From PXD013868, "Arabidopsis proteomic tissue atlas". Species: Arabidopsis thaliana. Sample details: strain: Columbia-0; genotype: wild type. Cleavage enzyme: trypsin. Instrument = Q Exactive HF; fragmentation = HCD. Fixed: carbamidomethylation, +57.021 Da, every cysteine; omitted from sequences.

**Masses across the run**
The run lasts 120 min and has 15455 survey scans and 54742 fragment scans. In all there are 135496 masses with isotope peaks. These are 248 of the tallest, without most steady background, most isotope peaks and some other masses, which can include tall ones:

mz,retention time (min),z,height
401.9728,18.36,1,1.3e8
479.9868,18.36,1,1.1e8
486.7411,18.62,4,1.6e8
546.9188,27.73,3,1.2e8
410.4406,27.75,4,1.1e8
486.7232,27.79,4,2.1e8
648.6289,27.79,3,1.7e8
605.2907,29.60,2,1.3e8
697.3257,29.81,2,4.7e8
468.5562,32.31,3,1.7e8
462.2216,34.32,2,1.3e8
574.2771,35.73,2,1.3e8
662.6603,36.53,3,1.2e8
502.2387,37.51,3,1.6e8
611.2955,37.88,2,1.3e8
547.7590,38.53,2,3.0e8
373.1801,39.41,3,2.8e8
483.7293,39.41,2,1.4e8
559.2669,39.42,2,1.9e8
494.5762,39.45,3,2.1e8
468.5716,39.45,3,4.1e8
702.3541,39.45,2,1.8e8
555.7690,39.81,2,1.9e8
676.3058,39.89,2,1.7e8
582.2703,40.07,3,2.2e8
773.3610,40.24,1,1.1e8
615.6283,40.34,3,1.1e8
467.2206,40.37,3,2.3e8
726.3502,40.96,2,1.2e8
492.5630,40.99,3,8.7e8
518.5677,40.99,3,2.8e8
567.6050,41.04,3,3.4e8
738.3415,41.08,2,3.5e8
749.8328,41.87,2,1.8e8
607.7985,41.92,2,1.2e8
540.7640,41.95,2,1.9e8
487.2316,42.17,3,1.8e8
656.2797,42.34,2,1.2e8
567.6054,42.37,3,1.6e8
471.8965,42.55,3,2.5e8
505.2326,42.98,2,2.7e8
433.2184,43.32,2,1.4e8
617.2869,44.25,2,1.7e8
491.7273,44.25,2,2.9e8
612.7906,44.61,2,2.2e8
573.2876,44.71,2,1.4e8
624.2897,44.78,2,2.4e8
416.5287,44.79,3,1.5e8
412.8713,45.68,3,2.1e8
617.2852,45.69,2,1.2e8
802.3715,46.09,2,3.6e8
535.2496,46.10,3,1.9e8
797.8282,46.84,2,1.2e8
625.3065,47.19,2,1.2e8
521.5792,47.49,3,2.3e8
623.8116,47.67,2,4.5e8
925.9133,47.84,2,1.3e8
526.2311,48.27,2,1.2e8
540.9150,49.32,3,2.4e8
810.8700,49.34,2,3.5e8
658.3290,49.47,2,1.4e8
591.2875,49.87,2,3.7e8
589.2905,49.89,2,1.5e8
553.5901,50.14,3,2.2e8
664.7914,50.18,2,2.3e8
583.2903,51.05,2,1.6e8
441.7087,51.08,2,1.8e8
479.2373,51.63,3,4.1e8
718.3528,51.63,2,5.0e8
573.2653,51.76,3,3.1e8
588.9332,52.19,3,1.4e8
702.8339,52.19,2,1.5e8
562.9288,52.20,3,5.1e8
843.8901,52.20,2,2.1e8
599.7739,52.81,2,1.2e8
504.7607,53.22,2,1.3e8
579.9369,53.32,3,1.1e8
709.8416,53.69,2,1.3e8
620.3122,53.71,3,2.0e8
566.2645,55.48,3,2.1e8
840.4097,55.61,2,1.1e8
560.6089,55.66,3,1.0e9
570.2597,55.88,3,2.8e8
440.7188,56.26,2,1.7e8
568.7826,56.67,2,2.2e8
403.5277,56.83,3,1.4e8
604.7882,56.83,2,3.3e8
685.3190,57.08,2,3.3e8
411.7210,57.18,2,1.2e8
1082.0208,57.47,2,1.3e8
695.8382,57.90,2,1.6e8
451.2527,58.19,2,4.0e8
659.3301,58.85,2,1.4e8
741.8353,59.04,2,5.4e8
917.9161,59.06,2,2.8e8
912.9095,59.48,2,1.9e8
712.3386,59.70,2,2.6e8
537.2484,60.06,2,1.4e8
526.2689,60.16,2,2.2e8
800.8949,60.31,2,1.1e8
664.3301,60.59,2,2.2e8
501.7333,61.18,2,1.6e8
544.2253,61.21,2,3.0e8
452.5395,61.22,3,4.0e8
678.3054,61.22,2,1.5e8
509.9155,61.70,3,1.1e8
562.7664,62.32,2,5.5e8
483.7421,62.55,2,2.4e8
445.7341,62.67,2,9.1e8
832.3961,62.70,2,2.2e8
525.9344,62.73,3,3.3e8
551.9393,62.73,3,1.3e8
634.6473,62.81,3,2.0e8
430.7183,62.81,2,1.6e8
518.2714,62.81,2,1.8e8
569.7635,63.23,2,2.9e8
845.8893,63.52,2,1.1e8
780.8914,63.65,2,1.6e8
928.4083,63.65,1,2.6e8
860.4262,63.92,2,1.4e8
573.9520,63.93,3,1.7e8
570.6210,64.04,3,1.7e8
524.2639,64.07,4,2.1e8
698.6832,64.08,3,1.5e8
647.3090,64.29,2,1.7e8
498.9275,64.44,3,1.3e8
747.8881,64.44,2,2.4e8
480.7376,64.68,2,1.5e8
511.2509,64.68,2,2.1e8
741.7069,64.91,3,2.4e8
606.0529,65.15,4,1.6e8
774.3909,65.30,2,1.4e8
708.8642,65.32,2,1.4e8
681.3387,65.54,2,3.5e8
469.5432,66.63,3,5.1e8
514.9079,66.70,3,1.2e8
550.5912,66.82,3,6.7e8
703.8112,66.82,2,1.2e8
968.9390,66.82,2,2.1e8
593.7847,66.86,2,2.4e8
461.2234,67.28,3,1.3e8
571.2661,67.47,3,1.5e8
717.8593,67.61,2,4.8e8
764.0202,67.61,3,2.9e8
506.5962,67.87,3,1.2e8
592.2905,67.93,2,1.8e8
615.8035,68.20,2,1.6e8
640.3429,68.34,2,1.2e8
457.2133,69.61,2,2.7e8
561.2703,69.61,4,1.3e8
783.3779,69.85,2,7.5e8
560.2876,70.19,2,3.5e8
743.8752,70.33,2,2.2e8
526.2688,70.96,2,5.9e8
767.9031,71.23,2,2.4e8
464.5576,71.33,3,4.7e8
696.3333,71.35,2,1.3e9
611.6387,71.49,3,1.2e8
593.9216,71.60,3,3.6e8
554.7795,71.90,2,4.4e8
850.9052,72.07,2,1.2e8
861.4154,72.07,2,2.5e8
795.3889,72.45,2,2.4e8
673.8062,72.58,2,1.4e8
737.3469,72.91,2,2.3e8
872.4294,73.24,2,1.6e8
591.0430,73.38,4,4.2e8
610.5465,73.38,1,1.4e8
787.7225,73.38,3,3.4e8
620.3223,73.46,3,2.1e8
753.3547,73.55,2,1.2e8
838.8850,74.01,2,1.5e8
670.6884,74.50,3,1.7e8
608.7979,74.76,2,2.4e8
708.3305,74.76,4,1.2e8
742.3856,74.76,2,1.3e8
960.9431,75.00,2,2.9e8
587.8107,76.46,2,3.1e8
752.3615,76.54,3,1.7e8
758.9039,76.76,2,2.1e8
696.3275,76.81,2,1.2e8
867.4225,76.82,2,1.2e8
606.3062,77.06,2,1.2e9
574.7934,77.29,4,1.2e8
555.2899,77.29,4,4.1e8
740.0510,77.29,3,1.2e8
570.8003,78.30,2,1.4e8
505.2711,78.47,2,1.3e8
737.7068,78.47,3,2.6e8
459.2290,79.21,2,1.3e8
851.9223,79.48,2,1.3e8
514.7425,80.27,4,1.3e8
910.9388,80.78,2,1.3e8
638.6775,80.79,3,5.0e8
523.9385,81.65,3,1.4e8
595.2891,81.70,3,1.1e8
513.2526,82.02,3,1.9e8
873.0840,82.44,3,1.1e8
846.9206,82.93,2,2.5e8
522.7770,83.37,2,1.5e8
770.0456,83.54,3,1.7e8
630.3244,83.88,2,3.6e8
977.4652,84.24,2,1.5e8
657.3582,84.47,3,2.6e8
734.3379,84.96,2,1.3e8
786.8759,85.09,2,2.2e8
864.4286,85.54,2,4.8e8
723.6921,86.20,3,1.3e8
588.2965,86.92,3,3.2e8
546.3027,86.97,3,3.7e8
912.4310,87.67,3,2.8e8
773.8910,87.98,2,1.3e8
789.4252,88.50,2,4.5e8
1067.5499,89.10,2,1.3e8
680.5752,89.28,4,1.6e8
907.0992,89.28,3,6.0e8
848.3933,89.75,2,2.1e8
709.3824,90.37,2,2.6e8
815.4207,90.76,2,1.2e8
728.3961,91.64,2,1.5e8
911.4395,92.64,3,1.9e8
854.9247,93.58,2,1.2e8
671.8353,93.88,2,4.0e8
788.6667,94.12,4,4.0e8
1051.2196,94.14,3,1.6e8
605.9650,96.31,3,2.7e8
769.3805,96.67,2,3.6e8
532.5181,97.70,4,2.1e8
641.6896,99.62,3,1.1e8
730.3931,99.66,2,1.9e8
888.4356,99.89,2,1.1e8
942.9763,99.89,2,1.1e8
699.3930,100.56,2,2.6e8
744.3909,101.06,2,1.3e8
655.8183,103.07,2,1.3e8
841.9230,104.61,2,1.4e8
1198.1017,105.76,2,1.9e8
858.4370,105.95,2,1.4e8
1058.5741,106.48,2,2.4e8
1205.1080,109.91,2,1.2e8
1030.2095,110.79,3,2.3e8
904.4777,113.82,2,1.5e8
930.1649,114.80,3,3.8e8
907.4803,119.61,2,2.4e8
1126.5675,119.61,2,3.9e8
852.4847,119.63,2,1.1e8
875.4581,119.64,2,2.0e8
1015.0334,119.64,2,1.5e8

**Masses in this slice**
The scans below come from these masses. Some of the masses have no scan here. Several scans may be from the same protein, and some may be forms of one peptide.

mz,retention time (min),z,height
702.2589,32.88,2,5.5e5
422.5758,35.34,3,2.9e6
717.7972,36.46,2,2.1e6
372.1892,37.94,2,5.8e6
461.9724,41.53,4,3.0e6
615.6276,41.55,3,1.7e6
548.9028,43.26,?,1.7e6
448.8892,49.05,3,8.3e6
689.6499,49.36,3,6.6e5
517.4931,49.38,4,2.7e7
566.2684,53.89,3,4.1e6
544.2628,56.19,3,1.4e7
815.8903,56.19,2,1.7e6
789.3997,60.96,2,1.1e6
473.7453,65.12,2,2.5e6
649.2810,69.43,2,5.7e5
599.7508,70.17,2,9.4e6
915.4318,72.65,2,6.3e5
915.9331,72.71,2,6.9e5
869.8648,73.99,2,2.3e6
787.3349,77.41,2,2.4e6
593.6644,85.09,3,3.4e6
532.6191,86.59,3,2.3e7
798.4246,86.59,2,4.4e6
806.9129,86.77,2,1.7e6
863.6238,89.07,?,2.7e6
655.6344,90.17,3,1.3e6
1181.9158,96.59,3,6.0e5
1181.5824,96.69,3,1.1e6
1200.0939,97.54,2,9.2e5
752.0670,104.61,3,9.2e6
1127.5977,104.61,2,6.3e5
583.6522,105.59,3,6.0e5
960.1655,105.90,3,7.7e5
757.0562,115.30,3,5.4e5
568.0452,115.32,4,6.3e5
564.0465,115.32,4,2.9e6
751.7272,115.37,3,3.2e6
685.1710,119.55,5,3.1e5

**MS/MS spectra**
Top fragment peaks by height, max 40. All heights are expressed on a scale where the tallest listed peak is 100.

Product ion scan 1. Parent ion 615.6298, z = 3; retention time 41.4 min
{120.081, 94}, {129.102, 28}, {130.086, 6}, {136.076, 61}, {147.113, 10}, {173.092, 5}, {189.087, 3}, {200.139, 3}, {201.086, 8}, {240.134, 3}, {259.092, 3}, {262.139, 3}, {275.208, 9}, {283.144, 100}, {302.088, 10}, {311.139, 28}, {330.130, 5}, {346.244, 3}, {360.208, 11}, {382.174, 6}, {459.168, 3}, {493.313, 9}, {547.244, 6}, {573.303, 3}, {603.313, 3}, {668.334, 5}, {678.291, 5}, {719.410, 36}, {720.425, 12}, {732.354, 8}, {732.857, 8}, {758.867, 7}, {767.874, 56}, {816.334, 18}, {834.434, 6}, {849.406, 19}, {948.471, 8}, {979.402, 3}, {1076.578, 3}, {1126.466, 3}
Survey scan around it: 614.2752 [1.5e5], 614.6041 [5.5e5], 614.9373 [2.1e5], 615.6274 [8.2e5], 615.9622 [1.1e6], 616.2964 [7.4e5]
Annotation: y(1) (147.113); y(2) (275.208); y(3) (346.244); y(4) (493.313); y(6) (719.410); y(6)++ (360.208); y(7) (834.434); y(8) (948.471); y(9) (1076.578); y(10)++ (603.313); y(12)++ (732.354); y(13)++ (767.874); y(14)++ (849.406); b(2) (311.139); b(3) (382.174); b(9) (1126.466); y(1)-H2O (129.102); y(1)-NH3 (130.086); y(13)-H2O++ (758.867); a(2) (283.144); int(AE-CO) (173.092); int(AK) (200.139); int(AE) (201.086); int(EE) (259.092); int(AEE) (330.130); int(PEFAK) (573.303); imm F (120.081); imm Y (136.076); y(12)++ isotope (732.857)
Peptide: FYAEEEKNDPEFAKK (confidence 99%)
Protein: Phosphoglycerate kinase 3, cytosolic (PGK3, Q9SAJ4)

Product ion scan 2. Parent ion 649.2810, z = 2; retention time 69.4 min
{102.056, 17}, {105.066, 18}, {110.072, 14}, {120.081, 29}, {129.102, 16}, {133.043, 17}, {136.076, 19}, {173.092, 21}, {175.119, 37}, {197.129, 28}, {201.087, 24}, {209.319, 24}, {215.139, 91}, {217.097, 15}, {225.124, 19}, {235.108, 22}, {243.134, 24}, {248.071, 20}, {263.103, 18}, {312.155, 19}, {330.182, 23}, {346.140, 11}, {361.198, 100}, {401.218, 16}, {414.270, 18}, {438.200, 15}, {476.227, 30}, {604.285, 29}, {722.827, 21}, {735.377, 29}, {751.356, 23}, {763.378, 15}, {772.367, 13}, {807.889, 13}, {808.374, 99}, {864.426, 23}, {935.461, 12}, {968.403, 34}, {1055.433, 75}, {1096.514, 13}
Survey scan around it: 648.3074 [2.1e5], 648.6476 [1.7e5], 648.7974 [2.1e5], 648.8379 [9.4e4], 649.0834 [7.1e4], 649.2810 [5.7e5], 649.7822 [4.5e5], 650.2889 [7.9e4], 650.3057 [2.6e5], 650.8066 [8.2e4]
Annotation: y(1) (175.119); y(2) (361.198); y(3) (476.227); y(4) (604.285); y(5) (751.356); y(6) (808.374); y(7) (968.403); y(8) (1055.433); b(2) (243.134); b(2)-H2O (225.124); b(3)-H2O (312.155); a(1) (102.056); a(2) (215.139); int(SC) (248.071); imm F (120.081); imm C(cam) (133.043)
Peptide: ELSCGFQDWR (confidence 90%)
Protein: Transcription elongation factor SPT6 homolog (SPT6, A8MS85) (or a close relative)

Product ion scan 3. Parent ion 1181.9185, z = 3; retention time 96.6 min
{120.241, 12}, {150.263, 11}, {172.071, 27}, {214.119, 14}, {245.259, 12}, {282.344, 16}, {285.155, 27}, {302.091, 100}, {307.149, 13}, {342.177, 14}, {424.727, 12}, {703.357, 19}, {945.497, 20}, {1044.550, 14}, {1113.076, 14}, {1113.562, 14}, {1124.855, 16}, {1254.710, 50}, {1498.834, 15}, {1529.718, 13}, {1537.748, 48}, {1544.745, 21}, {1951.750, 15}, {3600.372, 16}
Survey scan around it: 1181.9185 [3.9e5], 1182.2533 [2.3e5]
Annotation: y(8) (945.497); y(9) (1044.550); y(11) (1254.710); y(19)++ (1113.076); b(2) (172.071); b(3) (285.155); b(4) (342.177)
Peptide: NGIGLCQSCDIVIQNEKDDQPIVELSDVNLR at M+2 (confidence 45%); alternatively NGIGLCQSCDIVIQN[Deamidated]EKDDQPIVELSDVNLR at M+1 (confidence 10%)
Protein: Dihydrofolate synthetase (DHFS, F4JYE9), if the peptide is right

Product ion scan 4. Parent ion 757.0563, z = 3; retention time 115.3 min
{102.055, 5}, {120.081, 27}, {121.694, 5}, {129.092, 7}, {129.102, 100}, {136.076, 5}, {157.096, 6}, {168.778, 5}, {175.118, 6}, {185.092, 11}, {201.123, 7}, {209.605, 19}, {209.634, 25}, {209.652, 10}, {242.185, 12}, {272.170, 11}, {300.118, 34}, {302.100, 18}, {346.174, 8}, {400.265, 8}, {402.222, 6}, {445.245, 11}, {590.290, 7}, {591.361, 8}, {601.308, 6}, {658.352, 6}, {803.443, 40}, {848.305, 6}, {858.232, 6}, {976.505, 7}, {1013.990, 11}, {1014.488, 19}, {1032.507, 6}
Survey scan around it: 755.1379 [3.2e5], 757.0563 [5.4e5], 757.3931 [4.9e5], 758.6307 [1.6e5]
Annotation: y(1) (175.118); y(2) (272.170); y(3) (400.265); y(5) (658.352); y(8) (1032.507); y(9)++ (590.290); y(16)++ (1013.990); b(2) (242.185); b(8) (976.505); y(8)-H2O (1014.488); imm E (102.055); imm F (120.081); imm Y (136.076)
Peptide: LKDDIYEVIFQM[Oxidation]VEEKPR at M+1 (confidence 90%)
Protein: Transcription elongation factor SPT6 homolog (SPT6, A8MS85)

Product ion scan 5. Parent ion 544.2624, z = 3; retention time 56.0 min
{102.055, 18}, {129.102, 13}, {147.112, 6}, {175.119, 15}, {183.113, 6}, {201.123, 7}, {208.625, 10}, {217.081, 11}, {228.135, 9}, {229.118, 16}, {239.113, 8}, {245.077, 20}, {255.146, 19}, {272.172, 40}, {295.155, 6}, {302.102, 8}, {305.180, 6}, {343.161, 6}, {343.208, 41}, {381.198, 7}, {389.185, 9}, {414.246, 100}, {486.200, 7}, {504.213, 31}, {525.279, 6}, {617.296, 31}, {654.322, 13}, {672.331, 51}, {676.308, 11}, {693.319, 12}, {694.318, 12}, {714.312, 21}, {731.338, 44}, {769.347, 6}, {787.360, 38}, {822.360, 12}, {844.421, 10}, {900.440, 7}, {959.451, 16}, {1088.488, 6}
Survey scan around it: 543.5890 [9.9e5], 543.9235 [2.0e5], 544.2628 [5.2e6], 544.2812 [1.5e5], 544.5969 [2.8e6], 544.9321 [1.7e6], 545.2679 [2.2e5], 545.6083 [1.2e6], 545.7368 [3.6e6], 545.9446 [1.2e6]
Annotation: y(1) (175.119); y(2) (272.172); y(3) (343.208); y(4) (414.246); y(6) (672.331); y(7) (787.360); y(8) (900.440); b(3) (389.185); b(4) (504.213); b(5) (617.296); b(6) (731.338); b(7) (844.421); b(8) (959.451); b(9) (1088.488); y(2)-NH3 (255.146); y(5)-H2O (525.279); y(6)-H2O (654.322); y(7)-H2O (769.347); b(4)-H2O (486.200); b(6)-NH3 (714.312); int(DI-CO) (201.123); int(DE-CO) (217.081); int(IN) (228.135); int(DI) (229.118); int(DE) (245.077); int(DIN) (343.161); imm E (102.055)
Peptide: KEMDINLDEEAAPR (confidence 99%)
Protein: Transcription elongation factor SPT6 homolog (SPT6, A8MS85)

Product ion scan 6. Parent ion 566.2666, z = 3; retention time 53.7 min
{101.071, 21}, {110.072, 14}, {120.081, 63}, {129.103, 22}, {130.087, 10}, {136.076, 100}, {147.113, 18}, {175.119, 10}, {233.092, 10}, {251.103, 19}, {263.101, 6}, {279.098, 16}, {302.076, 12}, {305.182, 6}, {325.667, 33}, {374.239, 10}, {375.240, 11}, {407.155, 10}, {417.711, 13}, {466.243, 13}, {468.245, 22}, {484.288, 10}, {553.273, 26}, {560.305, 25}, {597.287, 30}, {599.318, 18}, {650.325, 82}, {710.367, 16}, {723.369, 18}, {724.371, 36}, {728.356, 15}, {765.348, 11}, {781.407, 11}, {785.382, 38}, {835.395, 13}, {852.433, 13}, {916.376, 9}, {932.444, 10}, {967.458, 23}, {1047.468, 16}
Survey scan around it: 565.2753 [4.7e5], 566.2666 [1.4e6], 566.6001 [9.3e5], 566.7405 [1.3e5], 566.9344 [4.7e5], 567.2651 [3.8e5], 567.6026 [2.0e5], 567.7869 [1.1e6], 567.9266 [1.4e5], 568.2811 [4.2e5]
Annotation: y(1) (175.119); y(4) (466.243); y(5) (553.273); y(6) (650.325); y(6)++ (325.667); y(7) (765.348); b(4) (484.288); b(5) (599.318); b(6) (728.356); b(7) (785.382); b(8) (932.444); b(9) (1047.468); int(SY-H2O) (233.092); int(SY) (251.103); int(FD) (263.101); imm F (120.081); imm Y (136.076)
Peptide: ERVVDEGFDPSYGAR (confidence 99%)
Protein: Chaperone protein ClpC2, chloroplastic (CLPC2, Q9SXJ7)

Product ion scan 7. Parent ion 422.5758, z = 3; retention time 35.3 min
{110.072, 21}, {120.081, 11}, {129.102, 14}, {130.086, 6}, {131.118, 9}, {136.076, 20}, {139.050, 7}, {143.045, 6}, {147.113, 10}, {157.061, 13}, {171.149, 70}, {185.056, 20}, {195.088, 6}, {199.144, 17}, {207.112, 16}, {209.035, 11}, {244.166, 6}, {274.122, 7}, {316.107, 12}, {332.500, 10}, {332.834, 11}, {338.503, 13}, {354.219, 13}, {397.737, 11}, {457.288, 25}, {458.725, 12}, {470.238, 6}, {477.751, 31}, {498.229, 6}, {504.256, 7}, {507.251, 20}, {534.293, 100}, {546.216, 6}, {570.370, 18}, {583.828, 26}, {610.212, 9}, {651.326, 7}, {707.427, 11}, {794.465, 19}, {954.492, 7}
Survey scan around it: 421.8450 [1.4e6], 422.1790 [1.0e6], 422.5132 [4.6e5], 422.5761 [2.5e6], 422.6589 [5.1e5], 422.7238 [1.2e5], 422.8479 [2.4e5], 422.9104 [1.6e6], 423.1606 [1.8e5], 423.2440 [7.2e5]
Annotation: y(1) (147.113); y(2) (244.166); y(4) (457.288); y(5) (570.370); y(6) (707.427); y(6)++ (354.219); y(7) (794.465); y(7)++ (397.737); y(8) (954.492); y(8)++ (477.751); y(9)++ (534.293); y(10)++ (583.828); b(2) (199.144); y(1)-H2O (129.102); y(1)-NH3 (130.086); a(2) (171.149); int(LC) (274.122); imm H (110.072)
Peptide: VVLCSHLGRPK (confidence 99%)
Protein: Phosphoglycerate kinase 3, cytosolic (PGK3, Q9SAJ4)

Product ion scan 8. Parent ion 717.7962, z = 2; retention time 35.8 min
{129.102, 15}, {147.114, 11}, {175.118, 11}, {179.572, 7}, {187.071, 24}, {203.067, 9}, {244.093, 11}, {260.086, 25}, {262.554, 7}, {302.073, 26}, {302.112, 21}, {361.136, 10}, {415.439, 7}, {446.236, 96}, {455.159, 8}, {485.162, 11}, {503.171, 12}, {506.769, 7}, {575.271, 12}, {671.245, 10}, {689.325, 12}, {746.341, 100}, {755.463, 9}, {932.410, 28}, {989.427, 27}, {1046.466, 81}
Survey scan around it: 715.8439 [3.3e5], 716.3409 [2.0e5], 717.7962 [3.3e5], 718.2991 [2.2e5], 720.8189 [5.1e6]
Annotation: y(1) (175.118); y(4) (446.236); y(5) (575.271); y(6) (689.325); y(7) (746.341); y(8) (932.410); y(9) (989.427); y(10) (1046.466); b(2) (203.067); b(3) (260.086); b(6) (503.171); b(6)-H2O (485.162); b(7)-H2O (671.245); int(GE) (187.071); int(NE) (244.093)
Peptide: SDGEGGWGNEPSSR (confidence 99%)
Protein: Transcription elongation factor SPT6 homolog (SPT6, A8MS85)

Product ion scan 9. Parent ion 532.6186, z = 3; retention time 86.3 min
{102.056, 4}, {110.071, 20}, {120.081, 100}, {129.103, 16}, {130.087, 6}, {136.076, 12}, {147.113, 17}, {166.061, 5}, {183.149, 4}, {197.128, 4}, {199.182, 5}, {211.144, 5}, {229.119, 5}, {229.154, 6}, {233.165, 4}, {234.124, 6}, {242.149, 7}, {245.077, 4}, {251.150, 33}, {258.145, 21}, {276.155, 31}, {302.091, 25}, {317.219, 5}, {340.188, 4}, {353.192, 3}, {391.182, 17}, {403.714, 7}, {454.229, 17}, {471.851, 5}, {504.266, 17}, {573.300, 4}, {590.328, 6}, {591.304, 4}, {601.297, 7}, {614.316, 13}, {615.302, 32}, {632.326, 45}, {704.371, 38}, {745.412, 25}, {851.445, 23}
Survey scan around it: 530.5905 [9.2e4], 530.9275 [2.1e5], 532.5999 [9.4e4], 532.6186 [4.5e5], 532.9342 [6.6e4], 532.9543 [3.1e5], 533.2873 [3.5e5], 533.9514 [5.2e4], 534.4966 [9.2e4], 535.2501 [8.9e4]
Annotation: y(1) (147.113); y(2) (276.155); y(3) (391.182); y(4) (504.266); y(5) (632.326); y(6) (745.412); b(2) (251.150); b(5) (590.328); b(6) (704.371); b(7) (851.445); y(1)-H2O (129.103); y(1)-NH3 (130.087); y(2)-H2O (258.145); y(5)-H2O (614.316); y(5)-NH3 (615.302); int(PL-CO) (183.149); int(PL) (211.144); int(LD) (229.119); int(LQ) (242.149); int(DE) (245.077); int(PLE) (340.188); int(PLEN) (454.229); int(PLENF) (601.297); imm E (102.056); imm H (110.071); imm F (120.081)
Peptide: LHPLENFLQLDEK (confidence 99%)
Protein: Transcription elongation factor SPT6 homolog (SPT6, A8MS85)

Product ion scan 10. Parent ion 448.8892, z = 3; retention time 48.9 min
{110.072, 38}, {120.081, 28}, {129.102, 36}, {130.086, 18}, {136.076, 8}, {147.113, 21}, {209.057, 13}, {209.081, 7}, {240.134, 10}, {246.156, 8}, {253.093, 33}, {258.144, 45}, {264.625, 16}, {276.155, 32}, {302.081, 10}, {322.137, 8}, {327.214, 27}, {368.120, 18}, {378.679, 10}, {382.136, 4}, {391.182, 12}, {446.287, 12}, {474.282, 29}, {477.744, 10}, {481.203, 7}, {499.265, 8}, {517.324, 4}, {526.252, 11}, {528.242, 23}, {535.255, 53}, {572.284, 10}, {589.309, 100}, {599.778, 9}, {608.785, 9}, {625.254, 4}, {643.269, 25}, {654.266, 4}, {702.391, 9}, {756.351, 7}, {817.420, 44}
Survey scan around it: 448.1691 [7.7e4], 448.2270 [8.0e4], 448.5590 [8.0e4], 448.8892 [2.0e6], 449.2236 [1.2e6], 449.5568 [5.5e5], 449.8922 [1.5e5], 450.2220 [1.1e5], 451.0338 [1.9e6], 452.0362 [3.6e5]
Annotation: y(1) (147.113); y(2) (276.155); y(3) (391.182); y(4) (528.242); y(4)++ (264.625); y(5) (643.269); y(5)++ (322.137); y(6) (756.351); y(6)++ (378.679); b(3) (327.214); b(4) (474.282); b(5) (589.309); b(6) (702.391); b(7) (817.420); b(8)++ (477.744); b(9)++ (535.255); b(10)++ (599.778); y(1)-H2O (129.102); y(1)-NH3 (130.086); y(2)-H2O (258.144); y(5)-H2O (625.254); b(5)-NH3 (572.284); b(9)-H2O++ (526.252); a(4) (446.287); int(DH) (253.093); int(DHD) (368.120); int(HDE) (382.136); int(DLDH) (481.203); imm H (110.072); imm F (120.081)
Peptide: RIGFDLDHDEK (confidence 99%)
Protein: Chaperone protein ClpC2, chloroplastic (CLPC2, Q9SXJ7)

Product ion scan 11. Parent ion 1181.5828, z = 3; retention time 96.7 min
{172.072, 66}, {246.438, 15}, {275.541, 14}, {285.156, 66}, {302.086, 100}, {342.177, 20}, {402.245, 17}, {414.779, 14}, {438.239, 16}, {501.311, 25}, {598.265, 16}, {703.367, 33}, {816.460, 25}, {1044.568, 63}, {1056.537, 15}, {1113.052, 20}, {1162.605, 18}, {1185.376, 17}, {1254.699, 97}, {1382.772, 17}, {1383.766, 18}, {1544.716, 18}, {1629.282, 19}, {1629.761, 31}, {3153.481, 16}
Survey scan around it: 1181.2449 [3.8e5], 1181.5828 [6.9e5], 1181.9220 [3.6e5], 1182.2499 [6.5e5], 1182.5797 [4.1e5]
Annotation: y(3) (402.245); y(4) (501.311); y(6) (703.367); y(7) (816.460); y(9) (1044.568); y(11) (1254.699); y(12) (1382.772); y(18)++ (1056.537); y(20)++ (1162.605); y(28)++ (1629.282); b(2) (172.072); b(3) (285.156); b(4) (342.177); b(5)-NH3 (438.239); b(6)-NH3 (598.265); y(12) isotope (1383.766)
Peptide: NGIGLCQSCDIVIQNEKDDQPIVELSDVNLR at M+1 (confidence 85%)
Protein: Dihydrofolate synthetase (DHFS, F4JYE9)

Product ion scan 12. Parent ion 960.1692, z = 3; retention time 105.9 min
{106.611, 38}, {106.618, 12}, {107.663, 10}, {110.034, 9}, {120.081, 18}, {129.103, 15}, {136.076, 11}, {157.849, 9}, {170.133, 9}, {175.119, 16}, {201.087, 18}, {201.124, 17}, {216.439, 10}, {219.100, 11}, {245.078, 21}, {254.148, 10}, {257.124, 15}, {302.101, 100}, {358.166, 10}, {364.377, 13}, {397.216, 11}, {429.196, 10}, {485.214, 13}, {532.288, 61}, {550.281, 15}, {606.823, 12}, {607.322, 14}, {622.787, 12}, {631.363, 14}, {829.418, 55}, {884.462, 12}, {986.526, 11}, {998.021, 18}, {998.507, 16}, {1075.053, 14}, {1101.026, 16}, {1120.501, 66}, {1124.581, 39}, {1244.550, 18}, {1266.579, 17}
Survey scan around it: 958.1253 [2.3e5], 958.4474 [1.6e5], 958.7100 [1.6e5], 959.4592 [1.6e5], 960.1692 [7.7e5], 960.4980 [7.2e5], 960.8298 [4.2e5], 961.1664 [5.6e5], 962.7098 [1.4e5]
Annotation: y(2) (219.100); y(9) (884.462); b(4) (485.214); b(13) (1244.550); b(13)++ (622.787); b(20)++ (998.021); b(22)++ (1075.053); b(23)++ (1124.581); y(2)-H2O (201.087); y(4)-H2O (429.196); y(13)-H2O++ (631.363); int(PGV) (254.148)
Peptide: M[Oxidation]SHISTGGGASLELLEGKPLPGVLALDEA (confidence 60%)
Protein: Phosphoglycerate kinase 3, cytosolic (PGK3, Q9SAJ4), if the peptide is right

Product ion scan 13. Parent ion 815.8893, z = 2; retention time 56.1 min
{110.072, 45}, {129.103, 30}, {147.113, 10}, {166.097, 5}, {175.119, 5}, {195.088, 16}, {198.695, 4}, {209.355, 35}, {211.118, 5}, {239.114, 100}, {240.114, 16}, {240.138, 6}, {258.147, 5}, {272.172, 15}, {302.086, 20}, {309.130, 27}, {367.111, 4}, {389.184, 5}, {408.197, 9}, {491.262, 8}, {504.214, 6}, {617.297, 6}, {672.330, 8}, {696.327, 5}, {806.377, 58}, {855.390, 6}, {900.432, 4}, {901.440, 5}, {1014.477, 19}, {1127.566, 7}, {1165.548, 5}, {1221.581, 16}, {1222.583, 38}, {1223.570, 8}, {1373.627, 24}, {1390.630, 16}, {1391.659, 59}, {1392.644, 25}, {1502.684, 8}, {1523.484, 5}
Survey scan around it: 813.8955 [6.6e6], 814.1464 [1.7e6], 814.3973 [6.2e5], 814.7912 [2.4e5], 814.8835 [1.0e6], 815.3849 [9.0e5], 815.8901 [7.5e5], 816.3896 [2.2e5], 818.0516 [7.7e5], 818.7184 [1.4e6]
The same neutral mass as scan 5, in a different charge state and at about the same time. Shared peaks include scan 5's b(3), b(4), b(5), y(1), y(2), y(6) and y(8).
Annotation: y(1) (175.119); y(2) (272.172); y(6) (672.330); y(8) (900.432); y(9) (1014.477); y(10) (1127.566); y(12) (1373.627); y(13) (1502.684); b(2) (258.147); b(3) (389.184); b(4) (504.214); b(5) (617.297); b(2)-H2O (240.138); y(8) isotope (901.440)
Peptide: KEMDINLDEEAAPR (confidence 99%)
Protein: Transcription elongation factor SPT6 homolog (SPT6, A8MS85)

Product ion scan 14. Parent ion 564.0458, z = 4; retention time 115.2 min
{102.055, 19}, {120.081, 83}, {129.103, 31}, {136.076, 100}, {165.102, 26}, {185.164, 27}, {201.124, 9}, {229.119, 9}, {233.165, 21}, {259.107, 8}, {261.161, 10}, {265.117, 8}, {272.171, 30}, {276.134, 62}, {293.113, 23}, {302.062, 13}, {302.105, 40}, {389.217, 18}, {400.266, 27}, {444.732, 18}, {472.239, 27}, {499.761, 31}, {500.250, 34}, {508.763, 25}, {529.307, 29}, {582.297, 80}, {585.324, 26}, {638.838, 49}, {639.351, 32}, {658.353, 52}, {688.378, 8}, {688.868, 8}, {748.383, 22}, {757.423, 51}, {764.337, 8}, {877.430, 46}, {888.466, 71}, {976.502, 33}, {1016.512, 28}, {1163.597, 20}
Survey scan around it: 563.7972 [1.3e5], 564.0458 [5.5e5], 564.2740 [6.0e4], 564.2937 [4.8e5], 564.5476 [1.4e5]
Annotation: y(2) (272.171); y(3) (400.266); y(4) (529.307); y(5) (658.353); y(6) (757.423); y(7) (888.466); y(7)++ (444.732); y(8) (1016.512); y(8)++ (508.763); y(9) (1163.597); y(9)++ (582.297); y(10)++ (638.838); y(11)++ (688.378); b(4) (472.239); b(5) (585.324); b(6) (748.383); b(7) (877.430); b(8) (976.502); y(8)-H2O++ (499.761); y(8)-NH3++ (500.250); int(DI-CO) (201.124); int(DI) (229.119); int(IF-CO) (233.165); int(IF) (261.161); int(YE-CO) (265.117); int(FQ) (276.134); int(YE) (293.113); int(IFQ) (389.217); imm E (102.055); imm F (120.081); imm Y (136.076)
Peptide: LKDDIYEVIFQMVEEKPR at M+1 (confidence 99%)
Protein: Transcription elongation factor SPT6 homolog (SPT6, A8MS85)

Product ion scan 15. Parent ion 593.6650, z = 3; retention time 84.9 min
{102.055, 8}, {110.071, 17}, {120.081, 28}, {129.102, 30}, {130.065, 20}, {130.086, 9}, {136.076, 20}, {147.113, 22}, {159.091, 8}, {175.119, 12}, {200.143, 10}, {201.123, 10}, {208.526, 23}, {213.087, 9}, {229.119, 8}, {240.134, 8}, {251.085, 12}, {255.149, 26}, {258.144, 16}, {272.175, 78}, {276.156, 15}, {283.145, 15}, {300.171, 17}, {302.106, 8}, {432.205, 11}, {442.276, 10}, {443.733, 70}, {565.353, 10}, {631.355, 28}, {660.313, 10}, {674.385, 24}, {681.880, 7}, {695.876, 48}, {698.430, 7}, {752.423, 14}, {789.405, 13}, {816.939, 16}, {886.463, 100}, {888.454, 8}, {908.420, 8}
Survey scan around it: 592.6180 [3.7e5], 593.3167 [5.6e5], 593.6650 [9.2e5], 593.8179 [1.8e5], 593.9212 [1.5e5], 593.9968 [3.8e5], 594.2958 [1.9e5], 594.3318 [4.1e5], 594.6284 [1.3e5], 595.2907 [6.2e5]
Annotation: y(1) (147.113); y(2) (276.156); b(10)++ (631.355); b(11)++ (695.876); b(12)++ (752.423); b(13)++ (816.939); y(1)-H2O (129.102); y(1)-NH3 (130.086); y(2)-H2O (258.144); imm E (102.055); imm F (120.081); imm Y (136.076)
Peptide: RRPYTLVLFDEIEK (confidence 90%)
Protein: Chaperone protein ClpC2, chloroplastic (CLPC2, Q9SXJ7)

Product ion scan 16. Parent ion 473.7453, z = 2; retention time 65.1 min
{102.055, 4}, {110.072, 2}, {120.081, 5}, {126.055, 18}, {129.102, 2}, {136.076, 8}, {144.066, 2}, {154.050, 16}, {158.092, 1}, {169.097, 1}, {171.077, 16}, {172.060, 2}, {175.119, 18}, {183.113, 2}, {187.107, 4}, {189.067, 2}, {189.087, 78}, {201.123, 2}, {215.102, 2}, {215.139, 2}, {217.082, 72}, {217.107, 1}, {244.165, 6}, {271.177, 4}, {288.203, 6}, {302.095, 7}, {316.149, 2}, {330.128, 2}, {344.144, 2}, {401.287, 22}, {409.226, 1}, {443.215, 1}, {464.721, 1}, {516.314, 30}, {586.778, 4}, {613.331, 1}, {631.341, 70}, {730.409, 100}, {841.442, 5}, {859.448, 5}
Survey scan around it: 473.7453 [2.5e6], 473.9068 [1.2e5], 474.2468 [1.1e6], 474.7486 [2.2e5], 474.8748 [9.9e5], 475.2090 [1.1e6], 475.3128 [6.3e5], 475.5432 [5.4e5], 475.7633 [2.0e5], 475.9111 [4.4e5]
Annotation: y(1) (175.119); y(2) (288.203); y(3) (401.287); y(4) (516.314); y(5) (631.341); y(6) (730.409); y(7) (859.448); b(2) (217.082); b(3) (316.149); y(1)-NH3 (158.092); y(2)-NH3 (271.177); y(5)-H2O (613.331); y(7)-H2O (841.442); a(2) (189.087); int(VD-CO) (187.107); int(VD) (215.102); int(VDD) (330.128); int(EVD) (344.144); int(VDDL) (443.215); imm E (102.055)
Peptide: SEVDDLLR (confidence 99%)
Protein: Transcription elongation factor SPT6 homolog (SPT6, A8MS85)

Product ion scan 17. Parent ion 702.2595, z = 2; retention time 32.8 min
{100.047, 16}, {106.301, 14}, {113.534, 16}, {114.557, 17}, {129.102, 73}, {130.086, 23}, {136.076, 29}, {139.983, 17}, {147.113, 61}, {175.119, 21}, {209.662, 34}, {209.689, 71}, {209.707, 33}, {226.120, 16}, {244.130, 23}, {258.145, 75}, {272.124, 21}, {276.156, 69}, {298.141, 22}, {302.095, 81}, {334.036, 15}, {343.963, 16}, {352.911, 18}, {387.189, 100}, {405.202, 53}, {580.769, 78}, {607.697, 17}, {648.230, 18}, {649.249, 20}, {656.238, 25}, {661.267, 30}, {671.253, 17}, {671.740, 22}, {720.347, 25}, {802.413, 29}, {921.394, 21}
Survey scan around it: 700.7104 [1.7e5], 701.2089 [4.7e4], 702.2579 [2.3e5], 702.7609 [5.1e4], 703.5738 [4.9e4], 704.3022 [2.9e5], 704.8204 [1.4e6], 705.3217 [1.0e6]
Annotation: nothing assigned
Peptide: none found

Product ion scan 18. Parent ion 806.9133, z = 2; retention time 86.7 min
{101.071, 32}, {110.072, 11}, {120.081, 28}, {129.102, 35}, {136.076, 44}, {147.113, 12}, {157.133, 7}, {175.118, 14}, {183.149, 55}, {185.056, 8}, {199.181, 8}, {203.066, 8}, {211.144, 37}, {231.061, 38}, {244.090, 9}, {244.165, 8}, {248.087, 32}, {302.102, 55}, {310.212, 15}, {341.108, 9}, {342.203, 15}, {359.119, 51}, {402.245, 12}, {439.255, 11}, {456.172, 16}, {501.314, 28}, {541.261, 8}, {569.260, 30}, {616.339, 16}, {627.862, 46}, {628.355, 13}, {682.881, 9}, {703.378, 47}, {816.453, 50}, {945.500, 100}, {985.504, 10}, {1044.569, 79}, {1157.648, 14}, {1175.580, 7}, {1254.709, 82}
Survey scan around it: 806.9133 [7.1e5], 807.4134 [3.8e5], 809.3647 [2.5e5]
Annotation: y(1) (175.118); y(3) (402.245); y(4) (501.314); y(5) (616.339); y(6) (703.378); y(7) (816.453); y(8) (945.500); y(9) (1044.569); y(10) (1157.648); y(11) (1254.709); y(11)++ (627.862); b(2) (231.061); b(3) (359.119); b(4) (456.172); b(5) (569.260); y(12)-H2O++ (682.881); b(3)-H2O (341.108); a(2) (203.066); a(5) (541.261); int(PI-CO) (183.149); int(PI) (211.144); int(PIV) (310.212); int(IVE) (342.203); int(PIVE) (439.255); imm Q (101.071)
Peptide: DDQPIVELSDVNLR (confidence 99%)
Protein: Dihydrofolate synthetase (DHFS, F4JYE9)

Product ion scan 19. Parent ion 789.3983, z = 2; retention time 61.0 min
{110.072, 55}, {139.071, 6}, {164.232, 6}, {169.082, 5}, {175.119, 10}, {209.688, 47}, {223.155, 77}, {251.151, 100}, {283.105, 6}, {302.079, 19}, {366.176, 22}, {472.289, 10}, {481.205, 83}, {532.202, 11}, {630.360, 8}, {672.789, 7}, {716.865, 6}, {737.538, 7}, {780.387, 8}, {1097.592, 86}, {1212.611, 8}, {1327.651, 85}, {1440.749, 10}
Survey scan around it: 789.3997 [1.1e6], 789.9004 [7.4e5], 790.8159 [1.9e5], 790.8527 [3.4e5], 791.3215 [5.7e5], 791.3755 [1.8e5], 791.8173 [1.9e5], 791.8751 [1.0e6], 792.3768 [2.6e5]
Annotation: y(1) (175.119); y(4) (472.289); y(6) (630.360); y(10) (1097.592); y(11) (1212.611); y(12) (1327.651); y(13) (1440.749); b(2) (251.151); b(3) (366.176); b(4) (481.205); a(2) (223.155); precursor-H2O++ (780.387); imm H (110.072)
Peptide: HIDDPLQESAPSIR (confidence 99%)
Protein: Transcription elongation factor SPT6 homolog (SPT6, A8MS85)

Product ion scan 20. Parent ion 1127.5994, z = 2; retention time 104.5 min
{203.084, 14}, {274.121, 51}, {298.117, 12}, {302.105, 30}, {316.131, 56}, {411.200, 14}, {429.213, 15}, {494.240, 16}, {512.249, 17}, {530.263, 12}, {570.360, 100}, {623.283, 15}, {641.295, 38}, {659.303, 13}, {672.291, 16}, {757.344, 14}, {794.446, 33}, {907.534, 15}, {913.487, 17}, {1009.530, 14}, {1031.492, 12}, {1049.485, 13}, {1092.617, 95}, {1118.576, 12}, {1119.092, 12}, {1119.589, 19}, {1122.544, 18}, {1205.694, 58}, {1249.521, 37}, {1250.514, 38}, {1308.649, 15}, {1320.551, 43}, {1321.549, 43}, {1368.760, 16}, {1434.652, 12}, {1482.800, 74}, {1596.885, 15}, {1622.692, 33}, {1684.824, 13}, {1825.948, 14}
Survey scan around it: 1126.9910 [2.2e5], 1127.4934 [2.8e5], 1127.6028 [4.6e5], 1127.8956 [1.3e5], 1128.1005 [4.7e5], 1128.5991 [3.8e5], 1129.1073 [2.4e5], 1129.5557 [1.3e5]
Annotation: y(5) (570.360); y(7) (794.446); y(8) (907.534); y(10) (1092.617); y(11) (1205.694); y(12) (1368.760); y(13) (1482.800); y(16) (1825.948); y(16)++ (913.487); b(2) (316.131); b(3) (429.213); b(4) (530.263); b(5) (659.303); b(8) (1049.485); b(14) (1684.824); b(2)-H2O (298.117); b(3)-H2O (411.200); b(4)-H2O (512.249); b(5)-H2O (641.295); b(8)-H2O (1031.492); precursor-H2O++ (1118.576); precursor-NH3++ (1119.092); precursor-NH3++ isotope (1119.589)
Peptide: EWLTEINYLGQLSHPNLVK (confidence 99%)
Protein: Probable serine/threonine-protein kinase PBL1 (PBL1, Q8H186) (or a close relative)

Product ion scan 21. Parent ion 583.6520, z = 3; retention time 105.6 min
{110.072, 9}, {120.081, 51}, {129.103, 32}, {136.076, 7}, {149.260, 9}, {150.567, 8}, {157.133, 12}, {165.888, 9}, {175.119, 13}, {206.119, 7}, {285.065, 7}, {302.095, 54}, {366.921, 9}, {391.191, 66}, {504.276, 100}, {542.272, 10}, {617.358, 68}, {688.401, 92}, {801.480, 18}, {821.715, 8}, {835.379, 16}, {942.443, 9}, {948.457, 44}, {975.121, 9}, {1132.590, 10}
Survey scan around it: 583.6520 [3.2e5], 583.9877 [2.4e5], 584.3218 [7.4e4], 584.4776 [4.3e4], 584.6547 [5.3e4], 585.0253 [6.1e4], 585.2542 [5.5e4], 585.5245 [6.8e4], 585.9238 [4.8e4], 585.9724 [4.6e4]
Annotation: y(1) (175.119); y(3) (391.191); y(4) (504.276); y(5) (617.358); y(6) (688.401); y(7) (801.480); b(7) (835.379); b(8) (948.457); b(10) (1132.590); imm F (120.081)
Peptide: VDFTKDEILALLSER (confidence 99%)
Protein: Kinesin-like protein KIN-14C (KIN14C, Q07970)

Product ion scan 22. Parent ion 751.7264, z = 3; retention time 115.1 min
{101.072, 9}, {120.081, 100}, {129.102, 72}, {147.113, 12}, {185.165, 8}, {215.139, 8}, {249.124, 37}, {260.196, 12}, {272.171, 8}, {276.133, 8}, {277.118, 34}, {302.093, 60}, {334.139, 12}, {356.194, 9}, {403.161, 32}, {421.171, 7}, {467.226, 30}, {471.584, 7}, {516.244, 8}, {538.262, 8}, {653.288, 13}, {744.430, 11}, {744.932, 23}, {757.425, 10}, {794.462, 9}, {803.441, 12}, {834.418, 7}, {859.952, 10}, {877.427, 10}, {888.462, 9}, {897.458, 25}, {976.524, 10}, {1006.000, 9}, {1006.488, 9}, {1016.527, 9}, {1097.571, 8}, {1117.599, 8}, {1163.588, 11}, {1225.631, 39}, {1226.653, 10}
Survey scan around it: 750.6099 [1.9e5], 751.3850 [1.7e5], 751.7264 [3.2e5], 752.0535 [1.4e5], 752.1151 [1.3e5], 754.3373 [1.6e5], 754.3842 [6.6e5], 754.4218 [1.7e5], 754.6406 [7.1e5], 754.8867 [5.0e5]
Annotation: y(2) (272.171); y(6) (757.425); y(7) (888.462); y(8) (1016.527); y(9) (1163.588); y(13)++ (834.418); y(16)++ (1006.000); b(7) (877.427); imm Q (101.072); imm F (120.081)
Peptide: LKDDIYEVIFQMVEEKPR at M+1 (confidence 90%)
Protein: Transcription elongation factor SPT6 homolog (SPT6, A8MS85)

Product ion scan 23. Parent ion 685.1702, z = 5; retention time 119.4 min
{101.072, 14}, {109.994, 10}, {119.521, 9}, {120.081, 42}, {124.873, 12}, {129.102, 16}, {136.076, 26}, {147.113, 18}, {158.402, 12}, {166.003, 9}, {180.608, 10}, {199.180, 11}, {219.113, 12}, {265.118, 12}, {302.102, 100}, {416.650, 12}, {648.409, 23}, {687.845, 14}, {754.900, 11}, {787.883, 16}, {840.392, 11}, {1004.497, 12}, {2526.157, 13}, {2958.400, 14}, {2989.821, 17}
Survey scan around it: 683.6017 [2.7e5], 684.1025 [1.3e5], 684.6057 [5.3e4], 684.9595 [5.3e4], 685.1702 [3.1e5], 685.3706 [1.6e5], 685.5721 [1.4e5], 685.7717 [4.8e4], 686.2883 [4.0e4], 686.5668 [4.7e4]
Annotation: y(1) (147.113); y(5) (648.409); y(12)++ (754.900); b(2) (219.113); b(8) (1004.497); b(12)++ (687.845); y(1)-H2O (129.102); imm Q (101.072); imm F (120.081); imm Y (136.076)
Peptide: AFEKDHIYLGEAAQIIIQNVNYEIPYLKK at M+1 (confidence 50%); alternatively AFEKDHIYLGEAAQ[Deamidated]IIIQNVNYEIPYLKK (confidence 5%)
Protein: CDK5RAP3 protein homolog (At5g06830, Q9FG23), if the peptide is right

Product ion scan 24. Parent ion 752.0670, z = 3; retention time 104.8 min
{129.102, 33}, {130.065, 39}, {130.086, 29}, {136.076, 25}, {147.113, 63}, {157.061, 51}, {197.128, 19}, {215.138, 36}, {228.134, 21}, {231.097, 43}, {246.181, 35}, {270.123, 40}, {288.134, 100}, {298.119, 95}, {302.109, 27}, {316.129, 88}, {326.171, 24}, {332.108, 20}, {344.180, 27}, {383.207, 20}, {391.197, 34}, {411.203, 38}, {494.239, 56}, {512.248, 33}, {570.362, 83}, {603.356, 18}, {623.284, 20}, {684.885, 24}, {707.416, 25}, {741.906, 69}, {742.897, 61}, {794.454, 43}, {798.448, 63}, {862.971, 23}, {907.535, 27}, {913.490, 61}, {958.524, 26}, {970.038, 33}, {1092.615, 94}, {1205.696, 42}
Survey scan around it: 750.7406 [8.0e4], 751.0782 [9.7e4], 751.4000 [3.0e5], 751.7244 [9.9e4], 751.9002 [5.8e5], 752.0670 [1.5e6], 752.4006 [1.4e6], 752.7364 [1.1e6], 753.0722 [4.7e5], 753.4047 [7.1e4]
Same neutral mass as scan 20, at another charge and at about the same time. The peaks in common include that scan's b(2), y(5), y(7), y(8), y(10), y(11) and y(16)++.
Annotation: y(1) (147.113); y(2) (246.181); y(5) (570.362); y(6) (707.416); y(7) (794.454); y(8) (907.535); y(10) (1092.615); y(11) (1205.696); y(11)++ (603.356); y(12)++ (684.885); y(13)++ (741.906); y(14)++ (798.448); y(15)++ (862.971); y(16)++ (913.490); y(17)++ (970.038); b(2) (316.129); y(1)-H2O (129.102); y(1)-NH3 (130.086); b(2)-H2O (298.119); b(3)-H2O (411.203); b(4)-H2O (512.248); a(2) (288.134); int(LT-H2O) (197.128); int(LT) (215.138); int(IN) (228.134); int(TE) (231.097); int(LTE-H2O) (326.171); int(LTE) (344.180); int(INY) (391.197); imm Y (136.076)
Peptide: EWLTEINYLGQLSHPNLVK (confidence 99%)
Protein: Probable serine/threonine-protein kinase PBL1 (PBL1, Q8H186) (or a close relative)

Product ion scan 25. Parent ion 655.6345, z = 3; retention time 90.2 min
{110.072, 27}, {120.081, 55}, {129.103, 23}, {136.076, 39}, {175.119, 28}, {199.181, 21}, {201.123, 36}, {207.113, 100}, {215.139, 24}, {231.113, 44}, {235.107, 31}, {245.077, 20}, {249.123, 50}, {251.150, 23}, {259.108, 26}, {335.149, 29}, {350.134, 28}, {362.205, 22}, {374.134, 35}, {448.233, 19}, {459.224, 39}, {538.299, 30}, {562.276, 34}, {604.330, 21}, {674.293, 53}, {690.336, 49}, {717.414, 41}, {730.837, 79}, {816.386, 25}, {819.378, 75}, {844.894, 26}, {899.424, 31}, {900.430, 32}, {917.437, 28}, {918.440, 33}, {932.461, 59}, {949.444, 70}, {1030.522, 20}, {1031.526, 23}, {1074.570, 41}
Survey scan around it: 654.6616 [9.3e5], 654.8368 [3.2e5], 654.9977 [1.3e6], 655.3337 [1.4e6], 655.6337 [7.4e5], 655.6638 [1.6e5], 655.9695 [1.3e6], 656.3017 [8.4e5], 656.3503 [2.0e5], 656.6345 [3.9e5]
Annotation: y(9) (949.444); y(12)++ (674.293); y(13)++ (730.837); y(15)++ (844.894); y(1)-H2O (129.103); b(2)-H2O (259.108); b(3)-H2O (374.134); a(2) (249.123); imm H (110.072); imm F (120.081)
Peptide: EFDILCTHPMFGPESGK (confidence 90%)
Protein: Arogenate dehydrogenase 2, chloroplastic (TYRAAT2, Q9LMR3)
Probable co-eluting peptide: HLSSLYDTLLEQNLCR [z=3] - y(1) (175.119); b(2) (251.150); y(2) (335.149); y(3) (448.233); b(5) (538.299); y(4) (562.276); y(5) (690.336); b(7) (816.386); y(6) (819.378); b(8) (917.437); y(7) (932.461); b(9) (1030.522)

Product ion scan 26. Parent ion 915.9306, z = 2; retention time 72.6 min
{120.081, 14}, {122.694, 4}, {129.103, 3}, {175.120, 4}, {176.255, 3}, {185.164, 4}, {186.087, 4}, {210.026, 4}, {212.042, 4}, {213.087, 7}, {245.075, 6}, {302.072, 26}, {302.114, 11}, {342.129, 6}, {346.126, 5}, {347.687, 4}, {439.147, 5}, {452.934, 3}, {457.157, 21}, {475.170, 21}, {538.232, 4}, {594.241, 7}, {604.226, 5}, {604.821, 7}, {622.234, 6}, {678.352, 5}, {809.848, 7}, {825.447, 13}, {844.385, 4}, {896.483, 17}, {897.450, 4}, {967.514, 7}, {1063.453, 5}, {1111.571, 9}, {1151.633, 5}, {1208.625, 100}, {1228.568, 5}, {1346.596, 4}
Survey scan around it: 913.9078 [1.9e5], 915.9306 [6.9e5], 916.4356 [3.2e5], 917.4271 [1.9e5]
Annotation: y(1) (175.120); y(7) (825.447); y(8) (896.483); y(9) (967.514); y(11) (1111.571); y(12) (1208.625); y(12)++ (604.821); y(13)++ (678.352); b(4) (475.170); b(5) (622.234); b(2)-H2O (213.087); b(3)-H2O (342.129); b(4)-H2O (457.157); b(5)-H2O (604.226); a(5) (594.241); int(ED) (245.075); int(TED) (346.126); imm F (120.081)
Peptide: ETEDFPGSAASSSIIYR at M+1 (confidence 90%)
Protein: Protein RRP6-like 3 (RRP6L3, A9LLI8)

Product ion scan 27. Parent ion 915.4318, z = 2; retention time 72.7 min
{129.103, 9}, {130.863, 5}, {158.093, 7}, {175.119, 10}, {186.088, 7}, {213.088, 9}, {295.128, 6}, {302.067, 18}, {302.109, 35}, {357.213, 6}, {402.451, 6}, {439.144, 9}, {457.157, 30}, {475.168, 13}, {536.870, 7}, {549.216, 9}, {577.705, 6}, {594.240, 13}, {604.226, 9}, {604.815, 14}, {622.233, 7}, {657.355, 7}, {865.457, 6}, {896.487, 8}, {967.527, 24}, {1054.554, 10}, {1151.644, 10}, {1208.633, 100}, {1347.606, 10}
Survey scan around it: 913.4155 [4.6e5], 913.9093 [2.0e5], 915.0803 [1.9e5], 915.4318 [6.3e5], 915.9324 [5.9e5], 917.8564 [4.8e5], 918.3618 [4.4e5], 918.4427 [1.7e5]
Annotation: y(1) (175.119); y(8) (896.487); y(9) (967.527); y(10) (1054.554); y(12) (1208.633); y(12)++ (604.815); b(4) (475.168); b(5) (622.233); y(1)-NH3 (158.093); b(2)-H2O (213.088); b(4)-H2O (457.157); b(5)-H2O (604.226); a(5) (594.240)
Peptide: ETEDFPGSAASSSIIYR (confidence 90%)
Protein: Protein RRP6-like 3 (RRP6L3, A9LLI8)

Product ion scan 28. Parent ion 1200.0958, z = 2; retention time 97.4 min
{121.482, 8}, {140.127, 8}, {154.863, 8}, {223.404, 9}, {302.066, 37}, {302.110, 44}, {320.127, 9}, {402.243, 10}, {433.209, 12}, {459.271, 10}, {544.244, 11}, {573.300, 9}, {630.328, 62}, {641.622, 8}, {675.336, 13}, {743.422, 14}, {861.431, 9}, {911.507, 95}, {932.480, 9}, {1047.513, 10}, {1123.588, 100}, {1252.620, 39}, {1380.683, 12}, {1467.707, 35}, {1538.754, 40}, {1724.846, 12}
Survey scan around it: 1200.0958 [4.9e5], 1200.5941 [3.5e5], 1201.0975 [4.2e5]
Annotation: y(4) (402.243); y(5) (459.271); y(6) (573.300); y(7) (630.328); y(8) (743.422); y(10) (911.507); y(12) (1123.588); y(13) (1252.620); y(14) (1380.683); y(15) (1467.707); y(16) (1538.754); y(18) (1724.846); b(4) (433.209); b(6) (675.336); b(8) (861.431); b(9) (932.480)
Peptide: LGFDLESVASQEPDPALGNGGLGR (confidence 99%)
Protein: Alpha-glucan phosphorylase 1 (PHS1, Q9LIB2)

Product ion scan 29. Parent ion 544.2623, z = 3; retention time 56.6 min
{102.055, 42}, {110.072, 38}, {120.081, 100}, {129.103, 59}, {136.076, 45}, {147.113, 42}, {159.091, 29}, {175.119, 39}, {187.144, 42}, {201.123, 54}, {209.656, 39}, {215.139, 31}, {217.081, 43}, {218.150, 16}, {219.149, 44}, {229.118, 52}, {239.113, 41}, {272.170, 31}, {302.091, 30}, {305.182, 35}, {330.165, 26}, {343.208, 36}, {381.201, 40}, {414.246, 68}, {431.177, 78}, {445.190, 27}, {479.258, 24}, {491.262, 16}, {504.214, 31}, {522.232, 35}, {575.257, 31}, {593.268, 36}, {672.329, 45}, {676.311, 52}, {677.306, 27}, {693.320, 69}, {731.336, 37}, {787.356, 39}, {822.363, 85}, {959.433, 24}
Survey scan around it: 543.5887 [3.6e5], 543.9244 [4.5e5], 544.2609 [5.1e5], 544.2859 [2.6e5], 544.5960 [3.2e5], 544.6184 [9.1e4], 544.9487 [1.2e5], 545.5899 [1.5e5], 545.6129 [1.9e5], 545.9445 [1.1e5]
The same precursor as scan 5. The peaks in common include that scan's b(4), b(6), y(1), y(2), y(3), y(4), y(6) and y(7).
Annotation: y(1) (175.119); y(2) (272.170); y(3) (343.208); y(4) (414.246); y(6) (672.329); y(7) (787.356); b(4) (504.214); b(6) (731.336); imm E (102.055)
Peptide: KEMDINLDEEAAPR (confidence 99%)
Protein: Transcription elongation factor SPT6 homolog (SPT6, A8MS85)

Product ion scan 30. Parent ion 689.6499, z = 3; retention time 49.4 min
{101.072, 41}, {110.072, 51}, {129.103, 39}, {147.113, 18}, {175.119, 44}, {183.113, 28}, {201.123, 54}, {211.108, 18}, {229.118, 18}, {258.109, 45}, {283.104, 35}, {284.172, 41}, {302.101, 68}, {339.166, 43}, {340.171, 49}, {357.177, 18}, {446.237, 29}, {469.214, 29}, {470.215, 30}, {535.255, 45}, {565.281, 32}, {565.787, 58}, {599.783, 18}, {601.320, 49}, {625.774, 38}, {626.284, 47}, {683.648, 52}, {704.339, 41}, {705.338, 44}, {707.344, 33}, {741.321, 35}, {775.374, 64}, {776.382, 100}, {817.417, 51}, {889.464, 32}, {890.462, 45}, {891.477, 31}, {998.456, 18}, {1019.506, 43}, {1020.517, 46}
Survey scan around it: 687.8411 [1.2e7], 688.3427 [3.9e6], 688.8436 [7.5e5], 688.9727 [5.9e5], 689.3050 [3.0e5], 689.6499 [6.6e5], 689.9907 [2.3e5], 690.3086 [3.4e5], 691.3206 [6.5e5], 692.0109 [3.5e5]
Against scan 10, the neutral mass is about 722.28 Da heavier. Shared peaks include that scan's b(7), b(9)++ and b(10)++. Moved by the same mass, divided by the ion's charge: that scan's y(2) to 998.456 (y(8) here), y(4)++ to 625.774 (y(10)++ here).
Annotation: y(1) (175.119); y(5) (626.284); y(6) (741.321); y(8) (998.456); y(10)++ (625.774); b(7) (817.417); b(9)++ (535.255); b(10)++ (599.783); precursor-H2O+++ (683.648); imm H (110.072)
Peptide: RIGFDLDHDEKDSSYNR (confidence 90%)
Protein: Chaperone protein ClpC2, chloroplastic (CLPC2, Q9SXJ7)

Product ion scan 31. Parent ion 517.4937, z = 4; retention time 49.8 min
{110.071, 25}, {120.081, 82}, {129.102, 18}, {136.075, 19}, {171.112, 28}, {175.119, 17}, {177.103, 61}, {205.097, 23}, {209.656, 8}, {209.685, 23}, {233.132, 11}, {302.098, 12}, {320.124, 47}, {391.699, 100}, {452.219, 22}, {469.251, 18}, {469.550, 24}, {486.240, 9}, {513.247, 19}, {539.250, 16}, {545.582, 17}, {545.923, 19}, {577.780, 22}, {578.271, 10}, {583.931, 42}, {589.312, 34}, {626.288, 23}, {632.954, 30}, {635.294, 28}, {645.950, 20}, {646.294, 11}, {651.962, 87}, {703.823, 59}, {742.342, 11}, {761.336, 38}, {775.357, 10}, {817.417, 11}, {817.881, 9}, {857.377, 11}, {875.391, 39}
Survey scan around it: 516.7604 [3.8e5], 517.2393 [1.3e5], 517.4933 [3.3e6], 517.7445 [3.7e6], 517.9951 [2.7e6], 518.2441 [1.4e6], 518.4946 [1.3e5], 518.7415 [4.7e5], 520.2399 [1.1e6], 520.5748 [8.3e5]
Annotation: nothing assigned
Peptide: no confident match

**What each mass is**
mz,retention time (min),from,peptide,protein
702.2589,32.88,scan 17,no label,-
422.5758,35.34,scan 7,VVLCSHLGRPK,PGK3
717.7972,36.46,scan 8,SDGEGGWGNEPSSR,SPT6
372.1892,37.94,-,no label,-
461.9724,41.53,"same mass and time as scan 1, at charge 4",FYAEEEKNDPEFAKK,PGK3
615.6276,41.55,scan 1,FYAEEEKNDPEFAKK,PGK3
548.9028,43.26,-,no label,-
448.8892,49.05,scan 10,RIGFDLDHDEK,CLPC2
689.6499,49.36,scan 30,RIGFDLDHDEKDSSYNR,CLPC2
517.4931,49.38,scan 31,no label,-
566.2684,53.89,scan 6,ERVVDEGFDPSYGAR,CLPC2
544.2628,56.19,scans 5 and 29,KEMDINLDEEAAPR,SPT6
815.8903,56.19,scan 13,KEMDINLDEEAAPR,SPT6
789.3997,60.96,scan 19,HIDDPLQESAPSIR,SPT6
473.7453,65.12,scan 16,SEVDDLLR,SPT6
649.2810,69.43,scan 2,ELSCGFQDWR,SPT6 (or a close relative)
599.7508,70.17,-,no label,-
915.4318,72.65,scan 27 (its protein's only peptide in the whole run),ETEDFPGSAASSSIIYR,RRP6L3 (rests on one peptide)
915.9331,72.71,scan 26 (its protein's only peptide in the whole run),ETEDFPGSAASSSIIYR at M+1,RRP6L3 (rests on one peptide)
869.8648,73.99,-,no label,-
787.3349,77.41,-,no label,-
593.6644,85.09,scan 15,RRPYTLVLFDEIEK,CLPC2
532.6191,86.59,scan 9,LHPLENFLQLDEK,SPT6
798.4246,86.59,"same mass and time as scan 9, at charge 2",LHPLENFLQLDEK,SPT6
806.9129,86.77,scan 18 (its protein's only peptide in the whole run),DDQPIVELSDVNLR,DHFS (rests on one peptide)
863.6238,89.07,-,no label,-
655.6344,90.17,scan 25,EFDILCTHPMFGPESGK,TYRAAT2
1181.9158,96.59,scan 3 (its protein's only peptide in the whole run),NGIGLCQSCDIVIQNEKDDQPIVELSDVNLR at M+2 (only a guess),"DHFS, if the peptide is right (rests on one peptide)"
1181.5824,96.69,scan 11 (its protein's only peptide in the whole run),NGIGLCQSCDIVIQNEKDDQPIVELSDVNLR at M+1,DHFS (rests on one peptide)
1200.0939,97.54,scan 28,LGFDLESVASQEPDPALGNGGLGR,PHS1
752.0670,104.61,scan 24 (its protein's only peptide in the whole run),EWLTEINYLGQLSHPNLVK,PBL1 (or a close relative) (rests on one peptide)
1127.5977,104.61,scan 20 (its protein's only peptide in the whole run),EWLTEINYLGQLSHPNLVK,PBL1 (or a close relative) (rests on one peptide)
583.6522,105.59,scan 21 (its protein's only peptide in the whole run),VDFTKDEILALLSER,KIN14C (rests on one peptide)
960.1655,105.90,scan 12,M[Oxidation]SHISTGGGASLELLEGKPLPGVLALDEA (uncertain),"PGK3, if the peptide is right"
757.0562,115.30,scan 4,LKDDIYEVIFQM[Oxidation]VEEKPR at M+1,SPT6
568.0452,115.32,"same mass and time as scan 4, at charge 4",LKDDIYEVIFQM[Oxidation]VEEKPR at M+1,SPT6
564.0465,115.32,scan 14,LKDDIYEVIFQMVEEKPR at M+1,SPT6
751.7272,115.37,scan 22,LKDDIYEVIFQMVEEKPR at M+1,SPT6
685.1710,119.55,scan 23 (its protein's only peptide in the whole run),AFEKDHIYLGEAAQIIIQNVNYEIPYLKK at M+1 (uncertain),"At5g06830, if the peptide is right (rests on one peptide)"

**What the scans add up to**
- Scans 1 and 7: 2 peptides of Phosphoglycerate kinase 3, cytosolic (PGK3, Q9SAJ4). These scans cover residues 59-69 and 123-137 of its 401 residues. Scan 12 may belong here too.
- Scans 2, 4, 5, 8, 9, 13, 14, 16, 19, 22 and 29: 7 peptides of Transcription elongation factor SPT6 homolog (SPT6, A8MS85). These scans cover residues 704-717, 794-811, 882-894, 1068-1077, 1336-1343, 1409-1422 and 1625-1638 of its 1647 residues. 1 of the peptides could also come from a close relative.
- Scans 6, 10, 15 and 30: 4 peptides of Chaperone protein ClpC2, chloroplastic (CLPC2, Q9SXJ7). These scans cover residues 729-742, 792-808 and 873-887 of its 952 residues.
- Scans 11 and 18: 2 peptides of Dihydrofolate synthetase (DHFS, F4JYE9). These scans cover residues 296-326 of its 530 residues. Scan 3 may belong here too.